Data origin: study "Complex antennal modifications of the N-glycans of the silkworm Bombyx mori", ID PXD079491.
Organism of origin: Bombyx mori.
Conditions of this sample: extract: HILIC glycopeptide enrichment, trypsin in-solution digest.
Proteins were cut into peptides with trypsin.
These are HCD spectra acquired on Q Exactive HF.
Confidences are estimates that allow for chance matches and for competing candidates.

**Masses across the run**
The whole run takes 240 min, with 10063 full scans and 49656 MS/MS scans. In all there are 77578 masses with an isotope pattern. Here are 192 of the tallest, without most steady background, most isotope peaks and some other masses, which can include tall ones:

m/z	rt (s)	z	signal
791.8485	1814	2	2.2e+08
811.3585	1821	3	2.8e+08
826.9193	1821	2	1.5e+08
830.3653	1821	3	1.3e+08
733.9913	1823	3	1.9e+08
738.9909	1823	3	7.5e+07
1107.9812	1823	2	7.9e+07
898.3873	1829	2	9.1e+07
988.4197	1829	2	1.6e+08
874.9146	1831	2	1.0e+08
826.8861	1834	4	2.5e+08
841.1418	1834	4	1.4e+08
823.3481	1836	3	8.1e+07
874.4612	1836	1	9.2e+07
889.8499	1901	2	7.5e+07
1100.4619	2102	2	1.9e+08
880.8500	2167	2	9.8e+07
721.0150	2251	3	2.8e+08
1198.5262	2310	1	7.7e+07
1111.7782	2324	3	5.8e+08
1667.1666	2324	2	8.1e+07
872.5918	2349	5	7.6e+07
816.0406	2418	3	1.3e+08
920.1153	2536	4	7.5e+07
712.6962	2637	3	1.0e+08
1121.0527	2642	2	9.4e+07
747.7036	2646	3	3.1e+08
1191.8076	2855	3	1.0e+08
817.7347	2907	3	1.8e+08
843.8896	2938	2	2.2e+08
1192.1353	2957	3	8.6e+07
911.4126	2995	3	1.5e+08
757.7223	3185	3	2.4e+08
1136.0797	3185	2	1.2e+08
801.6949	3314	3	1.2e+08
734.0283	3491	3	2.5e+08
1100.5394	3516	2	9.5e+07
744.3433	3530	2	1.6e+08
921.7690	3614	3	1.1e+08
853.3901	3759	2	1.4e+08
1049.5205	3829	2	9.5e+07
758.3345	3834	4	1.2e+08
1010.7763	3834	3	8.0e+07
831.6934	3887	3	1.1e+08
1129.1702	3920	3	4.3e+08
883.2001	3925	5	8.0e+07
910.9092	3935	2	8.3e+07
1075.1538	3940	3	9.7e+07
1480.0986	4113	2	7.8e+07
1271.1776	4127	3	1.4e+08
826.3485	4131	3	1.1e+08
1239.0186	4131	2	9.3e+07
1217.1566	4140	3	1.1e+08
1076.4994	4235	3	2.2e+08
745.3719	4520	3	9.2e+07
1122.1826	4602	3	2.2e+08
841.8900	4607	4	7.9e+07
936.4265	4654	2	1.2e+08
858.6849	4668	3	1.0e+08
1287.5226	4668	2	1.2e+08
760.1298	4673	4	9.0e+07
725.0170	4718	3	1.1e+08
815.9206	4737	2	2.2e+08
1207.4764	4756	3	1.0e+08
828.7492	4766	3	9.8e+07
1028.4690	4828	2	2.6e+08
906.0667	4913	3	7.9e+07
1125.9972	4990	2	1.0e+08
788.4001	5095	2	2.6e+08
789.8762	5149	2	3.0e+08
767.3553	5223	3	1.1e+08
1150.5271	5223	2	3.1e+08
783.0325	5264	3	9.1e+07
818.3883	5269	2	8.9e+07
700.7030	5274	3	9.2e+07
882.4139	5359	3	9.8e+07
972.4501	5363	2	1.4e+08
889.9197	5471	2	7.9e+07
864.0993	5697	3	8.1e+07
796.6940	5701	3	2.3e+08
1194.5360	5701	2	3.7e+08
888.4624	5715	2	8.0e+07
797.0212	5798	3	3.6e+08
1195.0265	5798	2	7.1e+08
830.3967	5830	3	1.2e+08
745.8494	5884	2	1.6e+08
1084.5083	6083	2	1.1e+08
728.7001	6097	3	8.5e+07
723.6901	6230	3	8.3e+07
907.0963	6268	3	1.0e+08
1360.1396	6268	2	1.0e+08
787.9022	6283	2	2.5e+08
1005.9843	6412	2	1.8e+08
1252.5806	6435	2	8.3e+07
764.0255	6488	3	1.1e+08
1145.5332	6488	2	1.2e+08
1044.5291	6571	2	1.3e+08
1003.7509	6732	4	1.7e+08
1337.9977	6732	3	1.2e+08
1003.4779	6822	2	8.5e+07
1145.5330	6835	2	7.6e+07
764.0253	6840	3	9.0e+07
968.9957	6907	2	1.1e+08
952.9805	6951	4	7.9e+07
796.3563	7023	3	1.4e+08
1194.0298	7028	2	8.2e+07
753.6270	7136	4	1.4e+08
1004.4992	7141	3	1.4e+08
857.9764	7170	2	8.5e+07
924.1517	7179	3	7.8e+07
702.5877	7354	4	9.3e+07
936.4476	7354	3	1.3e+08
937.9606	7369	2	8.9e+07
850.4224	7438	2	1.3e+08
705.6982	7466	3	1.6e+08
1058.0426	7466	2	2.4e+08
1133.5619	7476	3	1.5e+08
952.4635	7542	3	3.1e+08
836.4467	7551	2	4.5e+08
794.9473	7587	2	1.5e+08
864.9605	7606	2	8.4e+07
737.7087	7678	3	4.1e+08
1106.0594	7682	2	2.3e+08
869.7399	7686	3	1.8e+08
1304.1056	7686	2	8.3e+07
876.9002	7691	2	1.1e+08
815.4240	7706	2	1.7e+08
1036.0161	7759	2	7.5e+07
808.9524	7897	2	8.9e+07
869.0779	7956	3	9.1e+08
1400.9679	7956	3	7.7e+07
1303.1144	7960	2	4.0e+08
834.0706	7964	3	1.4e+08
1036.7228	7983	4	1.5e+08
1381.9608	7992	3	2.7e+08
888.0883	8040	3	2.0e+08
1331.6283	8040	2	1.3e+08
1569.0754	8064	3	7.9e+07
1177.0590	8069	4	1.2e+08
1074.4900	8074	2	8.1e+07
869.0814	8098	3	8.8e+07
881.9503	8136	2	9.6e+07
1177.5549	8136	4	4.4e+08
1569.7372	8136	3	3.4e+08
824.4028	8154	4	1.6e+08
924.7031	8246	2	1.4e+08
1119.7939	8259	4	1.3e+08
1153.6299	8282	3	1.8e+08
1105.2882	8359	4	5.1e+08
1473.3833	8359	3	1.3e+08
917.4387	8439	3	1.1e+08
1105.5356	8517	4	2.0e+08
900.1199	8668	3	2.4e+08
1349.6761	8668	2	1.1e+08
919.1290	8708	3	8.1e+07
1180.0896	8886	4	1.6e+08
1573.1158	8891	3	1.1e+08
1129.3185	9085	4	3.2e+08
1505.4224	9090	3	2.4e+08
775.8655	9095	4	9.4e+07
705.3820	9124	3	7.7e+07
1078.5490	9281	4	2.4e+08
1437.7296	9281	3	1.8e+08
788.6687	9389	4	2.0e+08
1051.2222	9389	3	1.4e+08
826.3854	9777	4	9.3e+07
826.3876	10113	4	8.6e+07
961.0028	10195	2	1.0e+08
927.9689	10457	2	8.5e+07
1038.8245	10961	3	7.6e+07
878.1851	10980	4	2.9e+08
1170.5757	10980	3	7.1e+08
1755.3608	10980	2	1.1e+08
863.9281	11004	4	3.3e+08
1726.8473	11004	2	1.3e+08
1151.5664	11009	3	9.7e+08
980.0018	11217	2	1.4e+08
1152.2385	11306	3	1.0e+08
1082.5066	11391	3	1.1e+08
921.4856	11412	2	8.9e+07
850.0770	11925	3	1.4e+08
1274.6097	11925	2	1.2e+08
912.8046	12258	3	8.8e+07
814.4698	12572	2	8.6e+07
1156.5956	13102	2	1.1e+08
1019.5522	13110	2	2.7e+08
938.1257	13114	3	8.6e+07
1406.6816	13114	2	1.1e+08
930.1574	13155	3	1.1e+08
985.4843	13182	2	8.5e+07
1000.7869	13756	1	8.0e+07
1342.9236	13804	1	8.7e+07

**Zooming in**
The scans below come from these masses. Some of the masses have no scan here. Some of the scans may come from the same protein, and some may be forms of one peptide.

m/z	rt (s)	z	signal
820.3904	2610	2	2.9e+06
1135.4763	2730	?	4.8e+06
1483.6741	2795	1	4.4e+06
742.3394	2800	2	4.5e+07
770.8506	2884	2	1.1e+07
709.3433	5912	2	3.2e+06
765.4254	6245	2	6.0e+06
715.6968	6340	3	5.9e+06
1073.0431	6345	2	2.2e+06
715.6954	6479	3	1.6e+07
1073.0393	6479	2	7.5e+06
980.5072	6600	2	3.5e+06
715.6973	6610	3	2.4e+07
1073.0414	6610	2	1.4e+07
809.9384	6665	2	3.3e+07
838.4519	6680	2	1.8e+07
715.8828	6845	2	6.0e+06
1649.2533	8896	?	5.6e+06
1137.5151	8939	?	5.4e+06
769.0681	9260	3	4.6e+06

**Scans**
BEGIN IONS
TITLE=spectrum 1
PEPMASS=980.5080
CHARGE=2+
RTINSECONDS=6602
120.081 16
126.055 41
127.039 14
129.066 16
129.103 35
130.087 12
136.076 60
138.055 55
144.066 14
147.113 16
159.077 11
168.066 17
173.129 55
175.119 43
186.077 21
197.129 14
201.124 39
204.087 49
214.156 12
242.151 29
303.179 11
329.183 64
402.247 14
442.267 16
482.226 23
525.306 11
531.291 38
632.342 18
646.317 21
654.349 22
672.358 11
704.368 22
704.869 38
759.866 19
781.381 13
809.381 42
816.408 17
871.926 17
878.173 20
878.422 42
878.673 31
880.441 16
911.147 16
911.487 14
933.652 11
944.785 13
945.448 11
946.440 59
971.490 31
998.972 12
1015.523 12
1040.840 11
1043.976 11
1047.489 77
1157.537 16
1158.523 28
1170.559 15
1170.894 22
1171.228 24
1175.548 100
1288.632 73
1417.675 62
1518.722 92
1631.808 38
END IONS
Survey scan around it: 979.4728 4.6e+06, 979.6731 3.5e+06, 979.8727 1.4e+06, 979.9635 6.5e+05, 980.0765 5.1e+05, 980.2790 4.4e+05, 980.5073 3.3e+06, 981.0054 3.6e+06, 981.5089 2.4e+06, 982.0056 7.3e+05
Explained peaks:
- 175.119: y1
- 303.179: y2
- 402.247: y3
- 531.291: y4
- 646.317: y5
- 809.381: y6
- 946.440: y7
- 1047.489: y8
- 1175.548: y9
- 1288.632: y10
- 1417.675: y11
- 1518.722: y12
- 759.866: y12++
- 1631.808: y13
- 816.408: y13++
- 880.441: y14++
- 201.124: b2
- 329.183: b3
- 442.267: b4
- 672.358: b6
- 1157.537: y9-H2O
- 1158.523: y9-NH3
- 871.926: y14-NH3++
- 525.306: b5-H2O
- 654.349: b6-H2O
- 173.129: a2
- 971.490: parent-H2O++
- 214.156: internal LQ-CO
- 242.151: internal LQ
- 136.076: imm. Y
Best candidate: SLQLTEIQTHYDEVQR
Est. probability: 0.99

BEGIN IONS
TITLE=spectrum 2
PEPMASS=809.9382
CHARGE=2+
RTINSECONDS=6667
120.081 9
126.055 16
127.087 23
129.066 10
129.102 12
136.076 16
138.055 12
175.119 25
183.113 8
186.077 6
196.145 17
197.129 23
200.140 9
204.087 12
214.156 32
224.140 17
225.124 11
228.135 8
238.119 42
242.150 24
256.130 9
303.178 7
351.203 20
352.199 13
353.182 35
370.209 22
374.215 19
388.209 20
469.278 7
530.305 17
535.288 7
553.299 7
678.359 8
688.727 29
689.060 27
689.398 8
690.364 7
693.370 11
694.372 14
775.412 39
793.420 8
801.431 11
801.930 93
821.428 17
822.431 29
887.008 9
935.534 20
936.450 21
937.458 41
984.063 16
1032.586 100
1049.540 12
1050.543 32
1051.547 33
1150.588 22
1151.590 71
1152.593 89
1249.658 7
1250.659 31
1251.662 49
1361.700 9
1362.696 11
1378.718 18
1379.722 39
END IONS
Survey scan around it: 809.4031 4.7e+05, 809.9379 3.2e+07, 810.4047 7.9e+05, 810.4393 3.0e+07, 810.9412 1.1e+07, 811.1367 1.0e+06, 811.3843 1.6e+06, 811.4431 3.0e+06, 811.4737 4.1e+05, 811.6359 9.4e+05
Explained peaks:
- 175.119: y1
- 303.178: y2
- 374.215: y3
- 530.305: y5
- 693.370: y6
- 821.428: y7
- 936.450: y8
- 1049.540: y9
- 1150.588: y10
- 1249.658: y11
- 242.150: b2
- 370.209: b3
- 469.278: b4
- 224.140: b2-H2O
- 225.124: b2-NH3
- 352.199: b3-H2O
- 353.182: b3-NH3
- 553.299: b5-NH3
- 214.156: a2
- 228.135: internal GVA
- 136.076: imm. Y
Best candidate: QLQVTLDQYGVAQR
Est. probability: 0.99

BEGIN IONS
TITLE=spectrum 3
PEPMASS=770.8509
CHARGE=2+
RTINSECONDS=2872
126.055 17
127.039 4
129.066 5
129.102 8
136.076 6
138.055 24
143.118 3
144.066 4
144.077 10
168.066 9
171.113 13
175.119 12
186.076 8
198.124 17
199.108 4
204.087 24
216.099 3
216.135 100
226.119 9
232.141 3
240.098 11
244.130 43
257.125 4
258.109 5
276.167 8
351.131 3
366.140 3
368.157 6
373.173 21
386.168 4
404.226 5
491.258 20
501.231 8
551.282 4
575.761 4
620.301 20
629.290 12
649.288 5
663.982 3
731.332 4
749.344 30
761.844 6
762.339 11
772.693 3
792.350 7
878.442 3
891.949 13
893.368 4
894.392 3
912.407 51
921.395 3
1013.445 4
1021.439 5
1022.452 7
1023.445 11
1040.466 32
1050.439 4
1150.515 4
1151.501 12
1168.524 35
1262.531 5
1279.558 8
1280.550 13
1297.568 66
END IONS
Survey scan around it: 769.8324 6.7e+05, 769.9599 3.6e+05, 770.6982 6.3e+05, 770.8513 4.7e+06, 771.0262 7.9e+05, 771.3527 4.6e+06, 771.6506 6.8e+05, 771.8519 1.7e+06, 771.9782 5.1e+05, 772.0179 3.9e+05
Explained peaks:
- 175.119: y1
- 276.167: y2
- 404.226: y3
- 491.258: y4
- 620.301: y5
- 749.344: y6
- 912.407: y7
- 1040.466: y8
- 1168.524: y9
- 1297.568: y10
- 649.288: y10++
- 244.130: b2
- 373.173: b3
- 501.231: b4
- 629.290: b5
- 792.350: b6
- 921.395: b7
- 1050.439: b8
- 731.332: y6-H2O
- 894.392: y7-H2O
- 1022.452: y8-H2O
- 1023.445: y8-NH3
- 1150.515: y9-H2O
- 1151.501: y9-NH3
- 575.761: y9-H2O++
- 1279.558: y10-H2O
- 1280.550: y10-NH3
- 226.119: b2-H2O
- 216.135: a2
- 761.844: parent-H2O++
- 762.339: parent-NH3++
- 216.099: internal SQ
- 240.098: internal EQ-H2O
- 257.125: internal QQ
- 258.109: internal EQ
- 368.157: internal EQQ-H2O
- 386.168: internal EQQ
- 136.076: imm. Y
Best candidate: (+57.02)-SVEQQYEESQTR
Est. probability: 0.55

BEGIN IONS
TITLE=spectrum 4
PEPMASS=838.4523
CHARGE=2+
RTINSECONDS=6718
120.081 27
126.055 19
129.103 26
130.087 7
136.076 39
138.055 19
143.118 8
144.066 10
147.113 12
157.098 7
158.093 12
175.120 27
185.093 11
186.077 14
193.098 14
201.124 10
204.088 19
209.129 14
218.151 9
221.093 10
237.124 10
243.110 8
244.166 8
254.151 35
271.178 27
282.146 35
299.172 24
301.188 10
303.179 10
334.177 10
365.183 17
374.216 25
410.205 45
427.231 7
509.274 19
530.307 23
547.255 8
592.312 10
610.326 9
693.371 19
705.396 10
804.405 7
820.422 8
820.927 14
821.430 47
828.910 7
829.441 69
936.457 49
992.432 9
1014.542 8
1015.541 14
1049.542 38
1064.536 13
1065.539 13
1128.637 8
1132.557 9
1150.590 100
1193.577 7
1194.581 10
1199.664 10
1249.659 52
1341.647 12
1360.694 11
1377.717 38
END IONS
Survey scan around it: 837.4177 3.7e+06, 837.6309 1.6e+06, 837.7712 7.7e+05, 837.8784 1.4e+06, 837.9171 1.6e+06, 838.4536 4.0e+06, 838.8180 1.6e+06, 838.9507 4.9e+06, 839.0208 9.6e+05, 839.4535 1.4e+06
Explained peaks: nothing assigned
Best candidate: unidentified

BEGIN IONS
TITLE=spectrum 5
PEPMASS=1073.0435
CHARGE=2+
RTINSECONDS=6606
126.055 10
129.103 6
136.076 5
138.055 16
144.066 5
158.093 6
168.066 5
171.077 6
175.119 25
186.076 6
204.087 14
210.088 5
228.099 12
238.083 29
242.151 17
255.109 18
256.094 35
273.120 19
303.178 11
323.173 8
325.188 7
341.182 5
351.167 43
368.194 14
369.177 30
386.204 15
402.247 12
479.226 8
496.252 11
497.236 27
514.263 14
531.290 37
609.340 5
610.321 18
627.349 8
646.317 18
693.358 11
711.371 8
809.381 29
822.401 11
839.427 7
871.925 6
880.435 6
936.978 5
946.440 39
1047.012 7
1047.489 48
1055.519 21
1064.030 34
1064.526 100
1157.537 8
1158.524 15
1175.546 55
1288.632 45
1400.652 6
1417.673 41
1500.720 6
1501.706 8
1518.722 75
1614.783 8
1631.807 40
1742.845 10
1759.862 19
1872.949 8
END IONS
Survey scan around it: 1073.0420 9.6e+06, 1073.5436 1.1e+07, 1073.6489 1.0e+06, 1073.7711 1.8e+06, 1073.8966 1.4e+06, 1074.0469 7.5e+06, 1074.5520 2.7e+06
Explained peaks: nothing assigned
Best candidate: none found

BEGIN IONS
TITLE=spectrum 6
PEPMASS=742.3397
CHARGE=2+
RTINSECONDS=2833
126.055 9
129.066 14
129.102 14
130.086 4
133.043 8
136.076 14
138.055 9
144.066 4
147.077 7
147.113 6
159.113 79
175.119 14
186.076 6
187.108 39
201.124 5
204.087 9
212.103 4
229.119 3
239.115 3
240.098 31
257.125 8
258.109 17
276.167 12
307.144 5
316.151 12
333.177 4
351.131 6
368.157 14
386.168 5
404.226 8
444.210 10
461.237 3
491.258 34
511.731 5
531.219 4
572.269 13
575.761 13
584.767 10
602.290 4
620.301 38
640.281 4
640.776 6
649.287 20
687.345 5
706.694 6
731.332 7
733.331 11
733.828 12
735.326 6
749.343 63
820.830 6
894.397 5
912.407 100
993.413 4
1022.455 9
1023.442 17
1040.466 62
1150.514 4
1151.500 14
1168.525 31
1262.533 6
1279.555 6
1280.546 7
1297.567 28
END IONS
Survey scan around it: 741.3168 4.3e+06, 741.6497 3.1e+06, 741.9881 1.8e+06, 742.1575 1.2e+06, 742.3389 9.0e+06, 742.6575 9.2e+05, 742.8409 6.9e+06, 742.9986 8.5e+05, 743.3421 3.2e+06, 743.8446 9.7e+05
Explained peaks:
- 175.119: y1
- 276.167: y2
- 404.226: y3
- 491.258: y4
- 620.301: y5
- 749.343: y6
- 912.407: y7
- 1040.466: y8
- 1168.525: y9
- 584.767: y9++
- 1297.567: y10
- 649.287: y10++
- 187.108: b2
- 316.151: b3
- 444.210: b4
- 572.269: b5
- 735.326: b6
- 993.413: b8
- 602.290: y5-H2O
- 731.332: y6-H2O
- 894.397: y7-H2O
- 1022.455: y8-H2O
- 1023.442: y8-NH3
- 511.731: y8-H2O++
- 1150.514: y9-H2O
- 1151.500: y9-NH3
- 575.761: y9-H2O++
- 1279.555: y10-H2O
- 1280.546: y10-NH3
- 640.281: y10-H2O++
- 640.776: y10-NH3++
- 159.113: a2
- 733.331: parent-H2O++
- 733.828: parent-NH3++
- 201.124: internal VE-CO
- 229.119: internal VE
- 240.098: internal EQ-H2O
- 257.125: internal QQ
- 258.109: internal EQ
- 368.157: internal EQQ-H2O
- 386.168: internal EQQ
- 136.076: imm. Y
Best candidate: SVEQQYEESQTR
Est. probability: 0.99

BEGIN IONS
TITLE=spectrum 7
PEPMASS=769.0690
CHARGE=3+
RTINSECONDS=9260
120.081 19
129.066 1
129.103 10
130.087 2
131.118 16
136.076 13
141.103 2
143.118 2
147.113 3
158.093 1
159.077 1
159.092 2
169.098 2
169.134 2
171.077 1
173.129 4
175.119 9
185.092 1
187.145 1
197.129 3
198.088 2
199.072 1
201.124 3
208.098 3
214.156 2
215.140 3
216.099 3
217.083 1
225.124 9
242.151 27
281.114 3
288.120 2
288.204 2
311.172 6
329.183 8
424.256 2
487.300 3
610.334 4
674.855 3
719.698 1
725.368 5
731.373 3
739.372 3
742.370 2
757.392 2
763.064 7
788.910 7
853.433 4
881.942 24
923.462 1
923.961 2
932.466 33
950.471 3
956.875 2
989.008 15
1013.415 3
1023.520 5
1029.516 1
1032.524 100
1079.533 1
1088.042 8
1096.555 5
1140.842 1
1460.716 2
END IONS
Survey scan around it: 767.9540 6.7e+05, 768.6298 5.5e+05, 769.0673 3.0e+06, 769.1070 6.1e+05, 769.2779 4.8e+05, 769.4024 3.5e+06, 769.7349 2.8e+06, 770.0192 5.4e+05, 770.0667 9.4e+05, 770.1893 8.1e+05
Explained peaks:
- 175.119: y1
- 288.204: y2
- 487.300: y4
- 950.471: y8
- 610.334: y10++
- 674.855: y11++
- 739.372: y12++
- 788.910: y13++
- 853.433: y14++
- 881.942: y15++
- 932.466: y16++
- 989.008: y17++
- 1032.524: y18++
- 1096.555: y19++
- 731.373: y19+++
- 242.151: b2
- 329.183: b3
- 158.093: y1-NH3
- 1460.716: y12-NH3
- 923.462: y16-H2O++
- 923.961: y16-NH3++
- 1023.520: y18-H2O++
- 1088.042: y19-NH3++
- 225.124: b2-NH3
- 311.172: b3-H2O
- 424.256: b4-H2O
- 214.156: a2
- 763.064: parent-H2O+++
- 159.077: internal TG
- 173.129: internal SL-CO
- 187.145: internal LT-CO
- 197.129: internal LT-H2O
- 198.088: internal QS-H2O
- 201.124: internal SL
- 215.140: internal LT
- 216.099: internal QS
- 288.120: internal TGE
- 136.076: imm. Y
Best candidate: IQSLTGEVEEIRGNYEQALR
Est. probability: 0.99

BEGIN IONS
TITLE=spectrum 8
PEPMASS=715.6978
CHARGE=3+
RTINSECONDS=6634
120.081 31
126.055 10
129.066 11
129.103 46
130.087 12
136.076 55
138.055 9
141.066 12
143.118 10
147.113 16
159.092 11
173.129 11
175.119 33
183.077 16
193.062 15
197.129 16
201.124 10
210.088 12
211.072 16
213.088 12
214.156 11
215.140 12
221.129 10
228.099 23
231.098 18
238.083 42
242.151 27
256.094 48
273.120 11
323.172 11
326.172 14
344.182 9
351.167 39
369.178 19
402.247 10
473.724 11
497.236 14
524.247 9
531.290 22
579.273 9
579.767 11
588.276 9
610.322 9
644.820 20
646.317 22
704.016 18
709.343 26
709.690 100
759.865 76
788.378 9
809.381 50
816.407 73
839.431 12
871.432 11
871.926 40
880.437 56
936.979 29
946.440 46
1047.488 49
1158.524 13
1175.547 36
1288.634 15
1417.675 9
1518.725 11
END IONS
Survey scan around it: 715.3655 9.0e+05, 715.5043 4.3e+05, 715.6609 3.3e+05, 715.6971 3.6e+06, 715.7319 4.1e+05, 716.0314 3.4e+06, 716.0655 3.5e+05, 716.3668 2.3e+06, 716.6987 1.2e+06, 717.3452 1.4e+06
Explained peaks: nothing assigned
Best candidate: unassigned

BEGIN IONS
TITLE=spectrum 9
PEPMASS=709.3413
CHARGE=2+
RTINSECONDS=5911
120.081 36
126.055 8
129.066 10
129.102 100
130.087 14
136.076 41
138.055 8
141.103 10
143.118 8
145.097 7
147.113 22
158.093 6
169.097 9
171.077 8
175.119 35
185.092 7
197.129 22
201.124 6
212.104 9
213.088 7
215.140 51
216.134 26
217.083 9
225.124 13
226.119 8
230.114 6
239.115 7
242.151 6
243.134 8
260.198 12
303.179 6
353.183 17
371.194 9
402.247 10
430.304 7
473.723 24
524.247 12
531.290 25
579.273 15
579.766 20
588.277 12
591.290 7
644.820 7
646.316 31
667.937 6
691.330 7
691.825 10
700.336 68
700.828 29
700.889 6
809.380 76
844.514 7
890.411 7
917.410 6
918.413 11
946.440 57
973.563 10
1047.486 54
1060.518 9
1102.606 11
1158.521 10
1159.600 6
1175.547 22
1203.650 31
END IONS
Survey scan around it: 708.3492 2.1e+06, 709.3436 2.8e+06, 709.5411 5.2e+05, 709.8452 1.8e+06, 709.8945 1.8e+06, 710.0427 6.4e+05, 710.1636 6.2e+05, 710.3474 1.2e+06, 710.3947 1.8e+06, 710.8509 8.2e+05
Against scan 1, this peptide measures about 542.33 Da lighter. Recurring here: scan 1's y2, y3, y4, y5, y6, y7, y8 and y9.
Explained peaks:
- 175.119: y1
- 303.179: y2
- 402.247: y3
- 531.290: y4
- 646.316: y5
- 809.380: y6
- 946.440: y7
- 473.723: y7++
- 1047.486: y8
- 524.247: y8++
- 1175.547: y9
- 588.277: y9++
- 644.820: y10++
- 243.134: b2
- 371.194: b3
- 158.093: y1-NH3
- 1158.521: y9-NH3
- 579.273: y9-H2O++
- 579.766: y9-NH3++
- 225.124: b2-H2O
- 353.183: b3-H2O
- 591.290: b5-H2O
- 215.140: a2
- 700.336: parent-H2O++
- 700.828: parent-NH3++
- 212.104: internal QT-H2O
- 230.114: internal QT
- 239.115: internal TH
- 242.151: internal IQ
- 136.076: imm. Y
Best candidate: EIQTHYDEVQR
Est. probability: 0.99

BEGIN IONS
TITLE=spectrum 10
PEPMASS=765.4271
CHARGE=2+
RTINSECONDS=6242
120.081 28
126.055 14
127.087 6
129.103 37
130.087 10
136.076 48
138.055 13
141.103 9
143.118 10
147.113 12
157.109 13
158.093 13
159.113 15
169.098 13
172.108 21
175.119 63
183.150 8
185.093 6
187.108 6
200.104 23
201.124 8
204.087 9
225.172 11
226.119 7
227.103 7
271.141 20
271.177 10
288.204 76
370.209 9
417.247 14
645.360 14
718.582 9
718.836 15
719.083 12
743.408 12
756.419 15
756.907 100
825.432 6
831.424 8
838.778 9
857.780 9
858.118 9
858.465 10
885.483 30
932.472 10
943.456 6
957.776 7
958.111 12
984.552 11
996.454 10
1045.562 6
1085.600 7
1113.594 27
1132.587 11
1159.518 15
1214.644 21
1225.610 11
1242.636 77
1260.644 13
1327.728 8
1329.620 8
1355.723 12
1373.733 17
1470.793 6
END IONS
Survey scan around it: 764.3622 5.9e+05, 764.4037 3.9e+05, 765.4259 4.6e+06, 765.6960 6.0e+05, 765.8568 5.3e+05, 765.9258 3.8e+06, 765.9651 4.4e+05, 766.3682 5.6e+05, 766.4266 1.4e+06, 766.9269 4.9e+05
Explained peaks:
- 175.119: y1
- 288.204: y2
- 417.247: y3
- 645.360: y5
- 831.424: y7
- 932.472: y8
- 1045.562: y9
- 1132.587: y10
- 1260.644: y11
- 1373.733: y12
- 885.483: b8
- 984.552: b9
- 1113.594: b10
- 1242.636: b11
- 1355.723: b12
- 157.109: y1-H2O
- 158.093: y1-NH3
- 271.177: y2-NH3
- 370.209: b7-NH3++
- 1225.610: b11-NH3
- 1085.600: a10
- 1214.644: a11
- 1327.728: a12
- 756.419: parent-H2O++
- 756.907: parent-NH3++
- 201.124: internal SL
Best candidate: RIQSLTGEVEEIR
Est. probability: 0.99

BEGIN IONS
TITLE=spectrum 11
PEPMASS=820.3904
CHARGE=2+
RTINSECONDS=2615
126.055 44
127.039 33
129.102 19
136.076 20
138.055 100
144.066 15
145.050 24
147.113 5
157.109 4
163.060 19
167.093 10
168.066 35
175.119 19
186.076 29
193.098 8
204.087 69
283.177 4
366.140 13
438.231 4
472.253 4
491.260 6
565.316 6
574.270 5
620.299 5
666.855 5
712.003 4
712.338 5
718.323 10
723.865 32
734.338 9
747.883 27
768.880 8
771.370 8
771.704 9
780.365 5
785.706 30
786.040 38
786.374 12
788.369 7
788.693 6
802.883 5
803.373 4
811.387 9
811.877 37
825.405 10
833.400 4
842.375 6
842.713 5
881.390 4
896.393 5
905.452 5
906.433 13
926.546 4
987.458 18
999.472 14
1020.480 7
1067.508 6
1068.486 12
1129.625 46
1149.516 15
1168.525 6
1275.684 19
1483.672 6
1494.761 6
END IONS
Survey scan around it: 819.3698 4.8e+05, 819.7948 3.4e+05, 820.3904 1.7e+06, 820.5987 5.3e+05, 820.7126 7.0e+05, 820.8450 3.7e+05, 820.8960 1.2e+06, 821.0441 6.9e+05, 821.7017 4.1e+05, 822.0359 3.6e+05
Against scan 6, this peptide measures about 156.10 Da heavier. Shared peaks include scan 6's y1, y4, y5 and y9. Shifted by that mass: that scan's b3 to 472.253 (b4 here), b8 to 1149.516 (b9 here).
Explained peaks:
- 175.119: y1
- 491.260: y4
- 620.299: y5
- 1168.525: y9
- 1483.672: y12
- 472.253: b4
- 1020.480: b8
- 1149.516: b9
- 157.109: y1-H2O
- 811.387: parent-H2O++
- 811.877: parent-NH3++
- 136.076: imm. Y
Best candidate: RSVEQQYEESQTR
Est. probability: 0.90

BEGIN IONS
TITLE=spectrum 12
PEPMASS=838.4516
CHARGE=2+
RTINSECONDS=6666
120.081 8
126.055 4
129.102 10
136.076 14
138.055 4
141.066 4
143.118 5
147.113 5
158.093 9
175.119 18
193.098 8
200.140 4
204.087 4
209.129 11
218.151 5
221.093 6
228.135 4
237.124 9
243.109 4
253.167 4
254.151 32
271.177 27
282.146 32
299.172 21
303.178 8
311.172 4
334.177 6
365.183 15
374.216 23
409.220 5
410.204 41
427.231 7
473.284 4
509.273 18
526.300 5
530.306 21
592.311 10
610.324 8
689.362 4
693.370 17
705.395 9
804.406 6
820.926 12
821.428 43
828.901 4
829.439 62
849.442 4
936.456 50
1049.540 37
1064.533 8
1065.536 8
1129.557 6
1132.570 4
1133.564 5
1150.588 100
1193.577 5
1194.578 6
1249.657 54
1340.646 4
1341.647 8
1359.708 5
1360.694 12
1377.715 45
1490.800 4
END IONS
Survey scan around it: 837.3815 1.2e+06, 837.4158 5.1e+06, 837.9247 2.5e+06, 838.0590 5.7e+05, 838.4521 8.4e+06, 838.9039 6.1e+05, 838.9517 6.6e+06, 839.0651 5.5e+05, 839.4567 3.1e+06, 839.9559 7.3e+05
Explained peaks: nothing assigned
Best candidate: unknown

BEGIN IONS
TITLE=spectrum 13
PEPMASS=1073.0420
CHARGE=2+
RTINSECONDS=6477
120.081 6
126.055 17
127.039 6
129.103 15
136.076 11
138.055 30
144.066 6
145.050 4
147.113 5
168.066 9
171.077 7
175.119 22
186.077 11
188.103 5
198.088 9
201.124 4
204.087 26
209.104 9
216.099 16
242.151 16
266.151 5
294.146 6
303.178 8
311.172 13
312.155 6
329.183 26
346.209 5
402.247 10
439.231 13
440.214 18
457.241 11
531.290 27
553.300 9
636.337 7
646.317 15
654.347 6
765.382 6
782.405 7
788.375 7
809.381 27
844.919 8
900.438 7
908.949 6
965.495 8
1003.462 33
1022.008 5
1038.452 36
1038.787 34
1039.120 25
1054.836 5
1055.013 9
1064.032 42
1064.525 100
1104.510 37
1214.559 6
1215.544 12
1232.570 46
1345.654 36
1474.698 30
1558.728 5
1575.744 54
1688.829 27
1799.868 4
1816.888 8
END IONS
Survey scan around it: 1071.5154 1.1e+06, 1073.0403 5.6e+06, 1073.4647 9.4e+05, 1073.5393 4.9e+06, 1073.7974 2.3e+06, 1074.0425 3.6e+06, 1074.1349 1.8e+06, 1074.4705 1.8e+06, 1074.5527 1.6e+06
Compared with scan 1, the neutral mass is about 185.07 Da heavier. Recurring here: scan 1's y1, y2, y3, y4, y5 and y6. Shifted by that mass, divided by the ion's charge: scan 1's y8 to 1232.570 (y9 here), y13 to 1816.888 (y14 here), y13++ to 908.949 (y14++ here).
Explained peaks:
- 175.119: y1
- 303.178: y2
- 402.247: y3
- 531.290: y4
- 646.317: y5
- 809.381: y6
- 1003.462: y7
- 1104.510: y8
- 1232.570: y9
- 1345.654: y10
- 1474.698: y11
- 1575.744: y12
- 788.375: y12++
- 1688.829: y13
- 844.919: y13++
- 1816.888: y14
- 908.949: y14++
- 965.495: y15++
- 216.099: b2
- 329.183: b3
- 457.241: b4
- 1214.559: y9-H2O
- 1215.544: y9-NH3
- 1558.728: y12-NH3
- 1799.868: y14-NH3
- 900.438: y14-NH3++
- 198.088: b2-H2O
- 311.172: b3-H2O
- 312.155: b3-NH3
- 439.231: b4-H2O
- 440.214: b4-NH3
- 553.300: b5-NH3
- 654.347: b6-NH3
- 782.405: b7-H2O
- 188.103: a2
- 1064.032: parent-H2O++
- 1064.525: parent-NH3++
- 201.124: internal SL
- 242.151: internal LQ
- 136.076: imm. Y
Best candidate: QSLQLTEIQTH(+57.02)YDEVQR
Est. probability: 0.90

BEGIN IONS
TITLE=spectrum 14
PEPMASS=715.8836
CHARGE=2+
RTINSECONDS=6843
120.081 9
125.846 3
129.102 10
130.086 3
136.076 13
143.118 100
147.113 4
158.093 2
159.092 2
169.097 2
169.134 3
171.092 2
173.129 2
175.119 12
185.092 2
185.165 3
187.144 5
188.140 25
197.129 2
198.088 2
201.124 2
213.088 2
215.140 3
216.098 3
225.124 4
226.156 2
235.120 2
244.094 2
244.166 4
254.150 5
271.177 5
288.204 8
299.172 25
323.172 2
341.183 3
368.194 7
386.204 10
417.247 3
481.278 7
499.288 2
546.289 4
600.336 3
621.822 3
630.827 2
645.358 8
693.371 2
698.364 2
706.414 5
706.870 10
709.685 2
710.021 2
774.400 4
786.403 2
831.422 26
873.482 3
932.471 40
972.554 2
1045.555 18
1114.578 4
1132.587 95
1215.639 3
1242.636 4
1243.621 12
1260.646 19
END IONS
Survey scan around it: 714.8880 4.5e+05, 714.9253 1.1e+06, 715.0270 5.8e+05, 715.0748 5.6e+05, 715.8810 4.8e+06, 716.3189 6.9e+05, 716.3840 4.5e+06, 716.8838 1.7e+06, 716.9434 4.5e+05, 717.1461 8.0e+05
Compared with scan 10, this peptide measures about 99.09 Da lighter. The peaks in common include scan 10's y2, y3, y5, y7, y8, y9, y10 and y11. Moved by the same mass: scan 10's b8 to 786.403 (b7 here).
Explained peaks:
- 175.119: y1
- 288.204: y2
- 417.247: y3
- 546.289: y4
- 645.358: y5
- 774.400: y6
- 831.422: y7
- 932.471: y8
- 1045.555: y9
- 1132.587: y10
- 1260.646: y11
- 630.827: y11++
- 299.172: b2
- 386.204: b3
- 499.288: b4
- 600.336: b5
- 786.403: b7
- 158.093: y1-NH3
- 1114.578: y10-H2O
- 1242.636: y11-H2O
- 1243.621: y11-NH3
- 621.822: y11-H2O++
- 368.194: b3-H2O
- 481.278: b4-H2O
- 143.118: a1
- 271.177: a2
- 706.870: parent-H2O++
- 173.129: internal SL-CO
- 187.144: internal LT-CO
- 197.129: internal LT-H2O
- 198.088: internal QS-H2O
- 201.124: internal SL
- 215.140: internal LT
- 216.098: internal QS
Best candidate: (+57.02)-IQSLTGEVEEIR
Est. probability: 0.80

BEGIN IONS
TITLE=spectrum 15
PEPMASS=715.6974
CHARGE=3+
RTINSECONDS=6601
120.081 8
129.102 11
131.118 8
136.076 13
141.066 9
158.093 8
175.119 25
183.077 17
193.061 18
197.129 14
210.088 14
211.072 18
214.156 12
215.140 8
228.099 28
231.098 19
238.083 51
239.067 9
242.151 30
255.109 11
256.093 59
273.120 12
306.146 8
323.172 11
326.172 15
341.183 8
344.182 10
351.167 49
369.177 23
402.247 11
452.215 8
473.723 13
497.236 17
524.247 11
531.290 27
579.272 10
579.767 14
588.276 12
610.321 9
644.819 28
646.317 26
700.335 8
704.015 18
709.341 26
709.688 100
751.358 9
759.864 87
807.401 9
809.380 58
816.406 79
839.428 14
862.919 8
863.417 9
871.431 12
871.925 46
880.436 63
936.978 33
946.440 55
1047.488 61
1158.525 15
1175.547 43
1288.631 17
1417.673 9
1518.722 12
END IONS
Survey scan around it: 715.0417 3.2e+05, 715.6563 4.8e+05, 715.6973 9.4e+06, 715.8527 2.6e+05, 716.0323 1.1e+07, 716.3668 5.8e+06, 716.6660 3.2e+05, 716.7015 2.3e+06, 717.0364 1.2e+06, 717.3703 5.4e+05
Explained peaks: nothing assigned
Best candidate: no reliable match

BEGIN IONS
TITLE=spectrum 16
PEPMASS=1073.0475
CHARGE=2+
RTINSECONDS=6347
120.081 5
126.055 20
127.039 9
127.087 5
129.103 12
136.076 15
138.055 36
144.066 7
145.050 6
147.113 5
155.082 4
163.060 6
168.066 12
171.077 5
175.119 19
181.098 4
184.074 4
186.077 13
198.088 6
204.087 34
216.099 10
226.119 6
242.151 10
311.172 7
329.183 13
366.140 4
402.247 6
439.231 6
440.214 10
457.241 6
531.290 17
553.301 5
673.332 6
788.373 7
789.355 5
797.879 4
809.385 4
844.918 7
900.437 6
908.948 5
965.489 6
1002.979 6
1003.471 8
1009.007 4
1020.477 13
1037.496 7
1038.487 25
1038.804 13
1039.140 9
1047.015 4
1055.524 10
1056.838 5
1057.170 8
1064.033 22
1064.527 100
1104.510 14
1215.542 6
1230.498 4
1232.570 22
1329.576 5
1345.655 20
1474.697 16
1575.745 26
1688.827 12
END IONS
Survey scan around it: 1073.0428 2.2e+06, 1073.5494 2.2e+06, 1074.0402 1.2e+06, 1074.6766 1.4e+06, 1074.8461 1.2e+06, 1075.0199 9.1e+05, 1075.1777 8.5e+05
Same precursor as scan 13, but 2 min earlier. Shared peaks include that scan's y10, y11, y12, y12++, y13, y13++, y14++ and y15++.
Explained peaks:
- 175.119: y1
- 402.247: y3
- 531.290: y4
- 809.385: y6
- 1003.471: y7
- 1104.510: y8
- 1232.570: y9
- 1345.655: y10
- 673.332: y10++
- 1474.697: y11
- 1575.745: y12
- 788.373: y12++
- 1688.827: y13
- 844.918: y13++
- 908.948: y14++
- 965.489: y15++
- 1009.007: y16++
- 216.099: b2
- 329.183: b3
- 457.241: b4
- 1215.542: y9-NH3
- 900.437: y14-NH3++
- 198.088: b2-H2O
- 311.172: b3-H2O
- 439.231: b4-H2O
- 440.214: b4-NH3
- 553.301: b5-NH3
- 1064.033: parent-H2O++
- 1064.527: parent-NH3++
- 242.151: internal LQ
- 136.076: imm. Y
Best candidate: QSLQLTEIQTH(+57.02)YDEVQR
Est. probability: 0.90

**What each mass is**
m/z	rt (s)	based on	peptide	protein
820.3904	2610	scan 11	RSVEQQYEESQTR	Paramyosin (B3VTP0)
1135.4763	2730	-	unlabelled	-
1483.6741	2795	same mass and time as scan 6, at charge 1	SVEQQYEESQTR	Paramyosin (B3VTP0)
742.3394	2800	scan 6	SVEQQYEESQTR	Paramyosin (B3VTP0)
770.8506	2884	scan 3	(+57.02)-SVEQQYEESQTR (uncertain)	Paramyosin (B3VTP0), if the peptide is right
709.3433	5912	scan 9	EIQTHYDEVQR	Paramyosin (B3VTP0)
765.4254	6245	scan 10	RIQSLTGEVEEIR	Paramyosin (B3VTP0)
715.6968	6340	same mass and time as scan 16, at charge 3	QSLQLTEIQTH(+57.02)YDEVQR	Paramyosin (B3VTP0)
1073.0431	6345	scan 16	QSLQLTEIQTH(+57.02)YDEVQR	Paramyosin (B3VTP0)
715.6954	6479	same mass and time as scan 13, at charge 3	QSLQLTEIQTH(+57.02)YDEVQR	Paramyosin (B3VTP0)
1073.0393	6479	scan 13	QSLQLTEIQTH(+57.02)YDEVQR	Paramyosin (B3VTP0)
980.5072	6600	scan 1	SLQLTEIQTHYDEVQR	Paramyosin (B3VTP0)
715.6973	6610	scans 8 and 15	unlabelled	-
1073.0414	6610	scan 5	unlabelled	-
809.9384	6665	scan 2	QLQVTLDQYGVAQR	Paramyosin (B3VTP0)
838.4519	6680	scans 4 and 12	unlabelled	-
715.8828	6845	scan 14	(+57.02)-IQSLTGEVEEIR (uncertain)	Paramyosin (B3VTP0), if the peptide is right
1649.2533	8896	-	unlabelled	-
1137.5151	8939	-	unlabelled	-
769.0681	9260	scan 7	IQSLTGEVEEIRGNYEQALR	Paramyosin (B3VTP0)

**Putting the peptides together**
- Scans 1, 2, 6, 7, 9, 10, 11, 13 and 16: 8 peptides of Paramyosin (100174848, B3VTP0). These scans cover residues 572-623 and 626-638 of its 878 residues. Scans 3 and 14 may belong here too.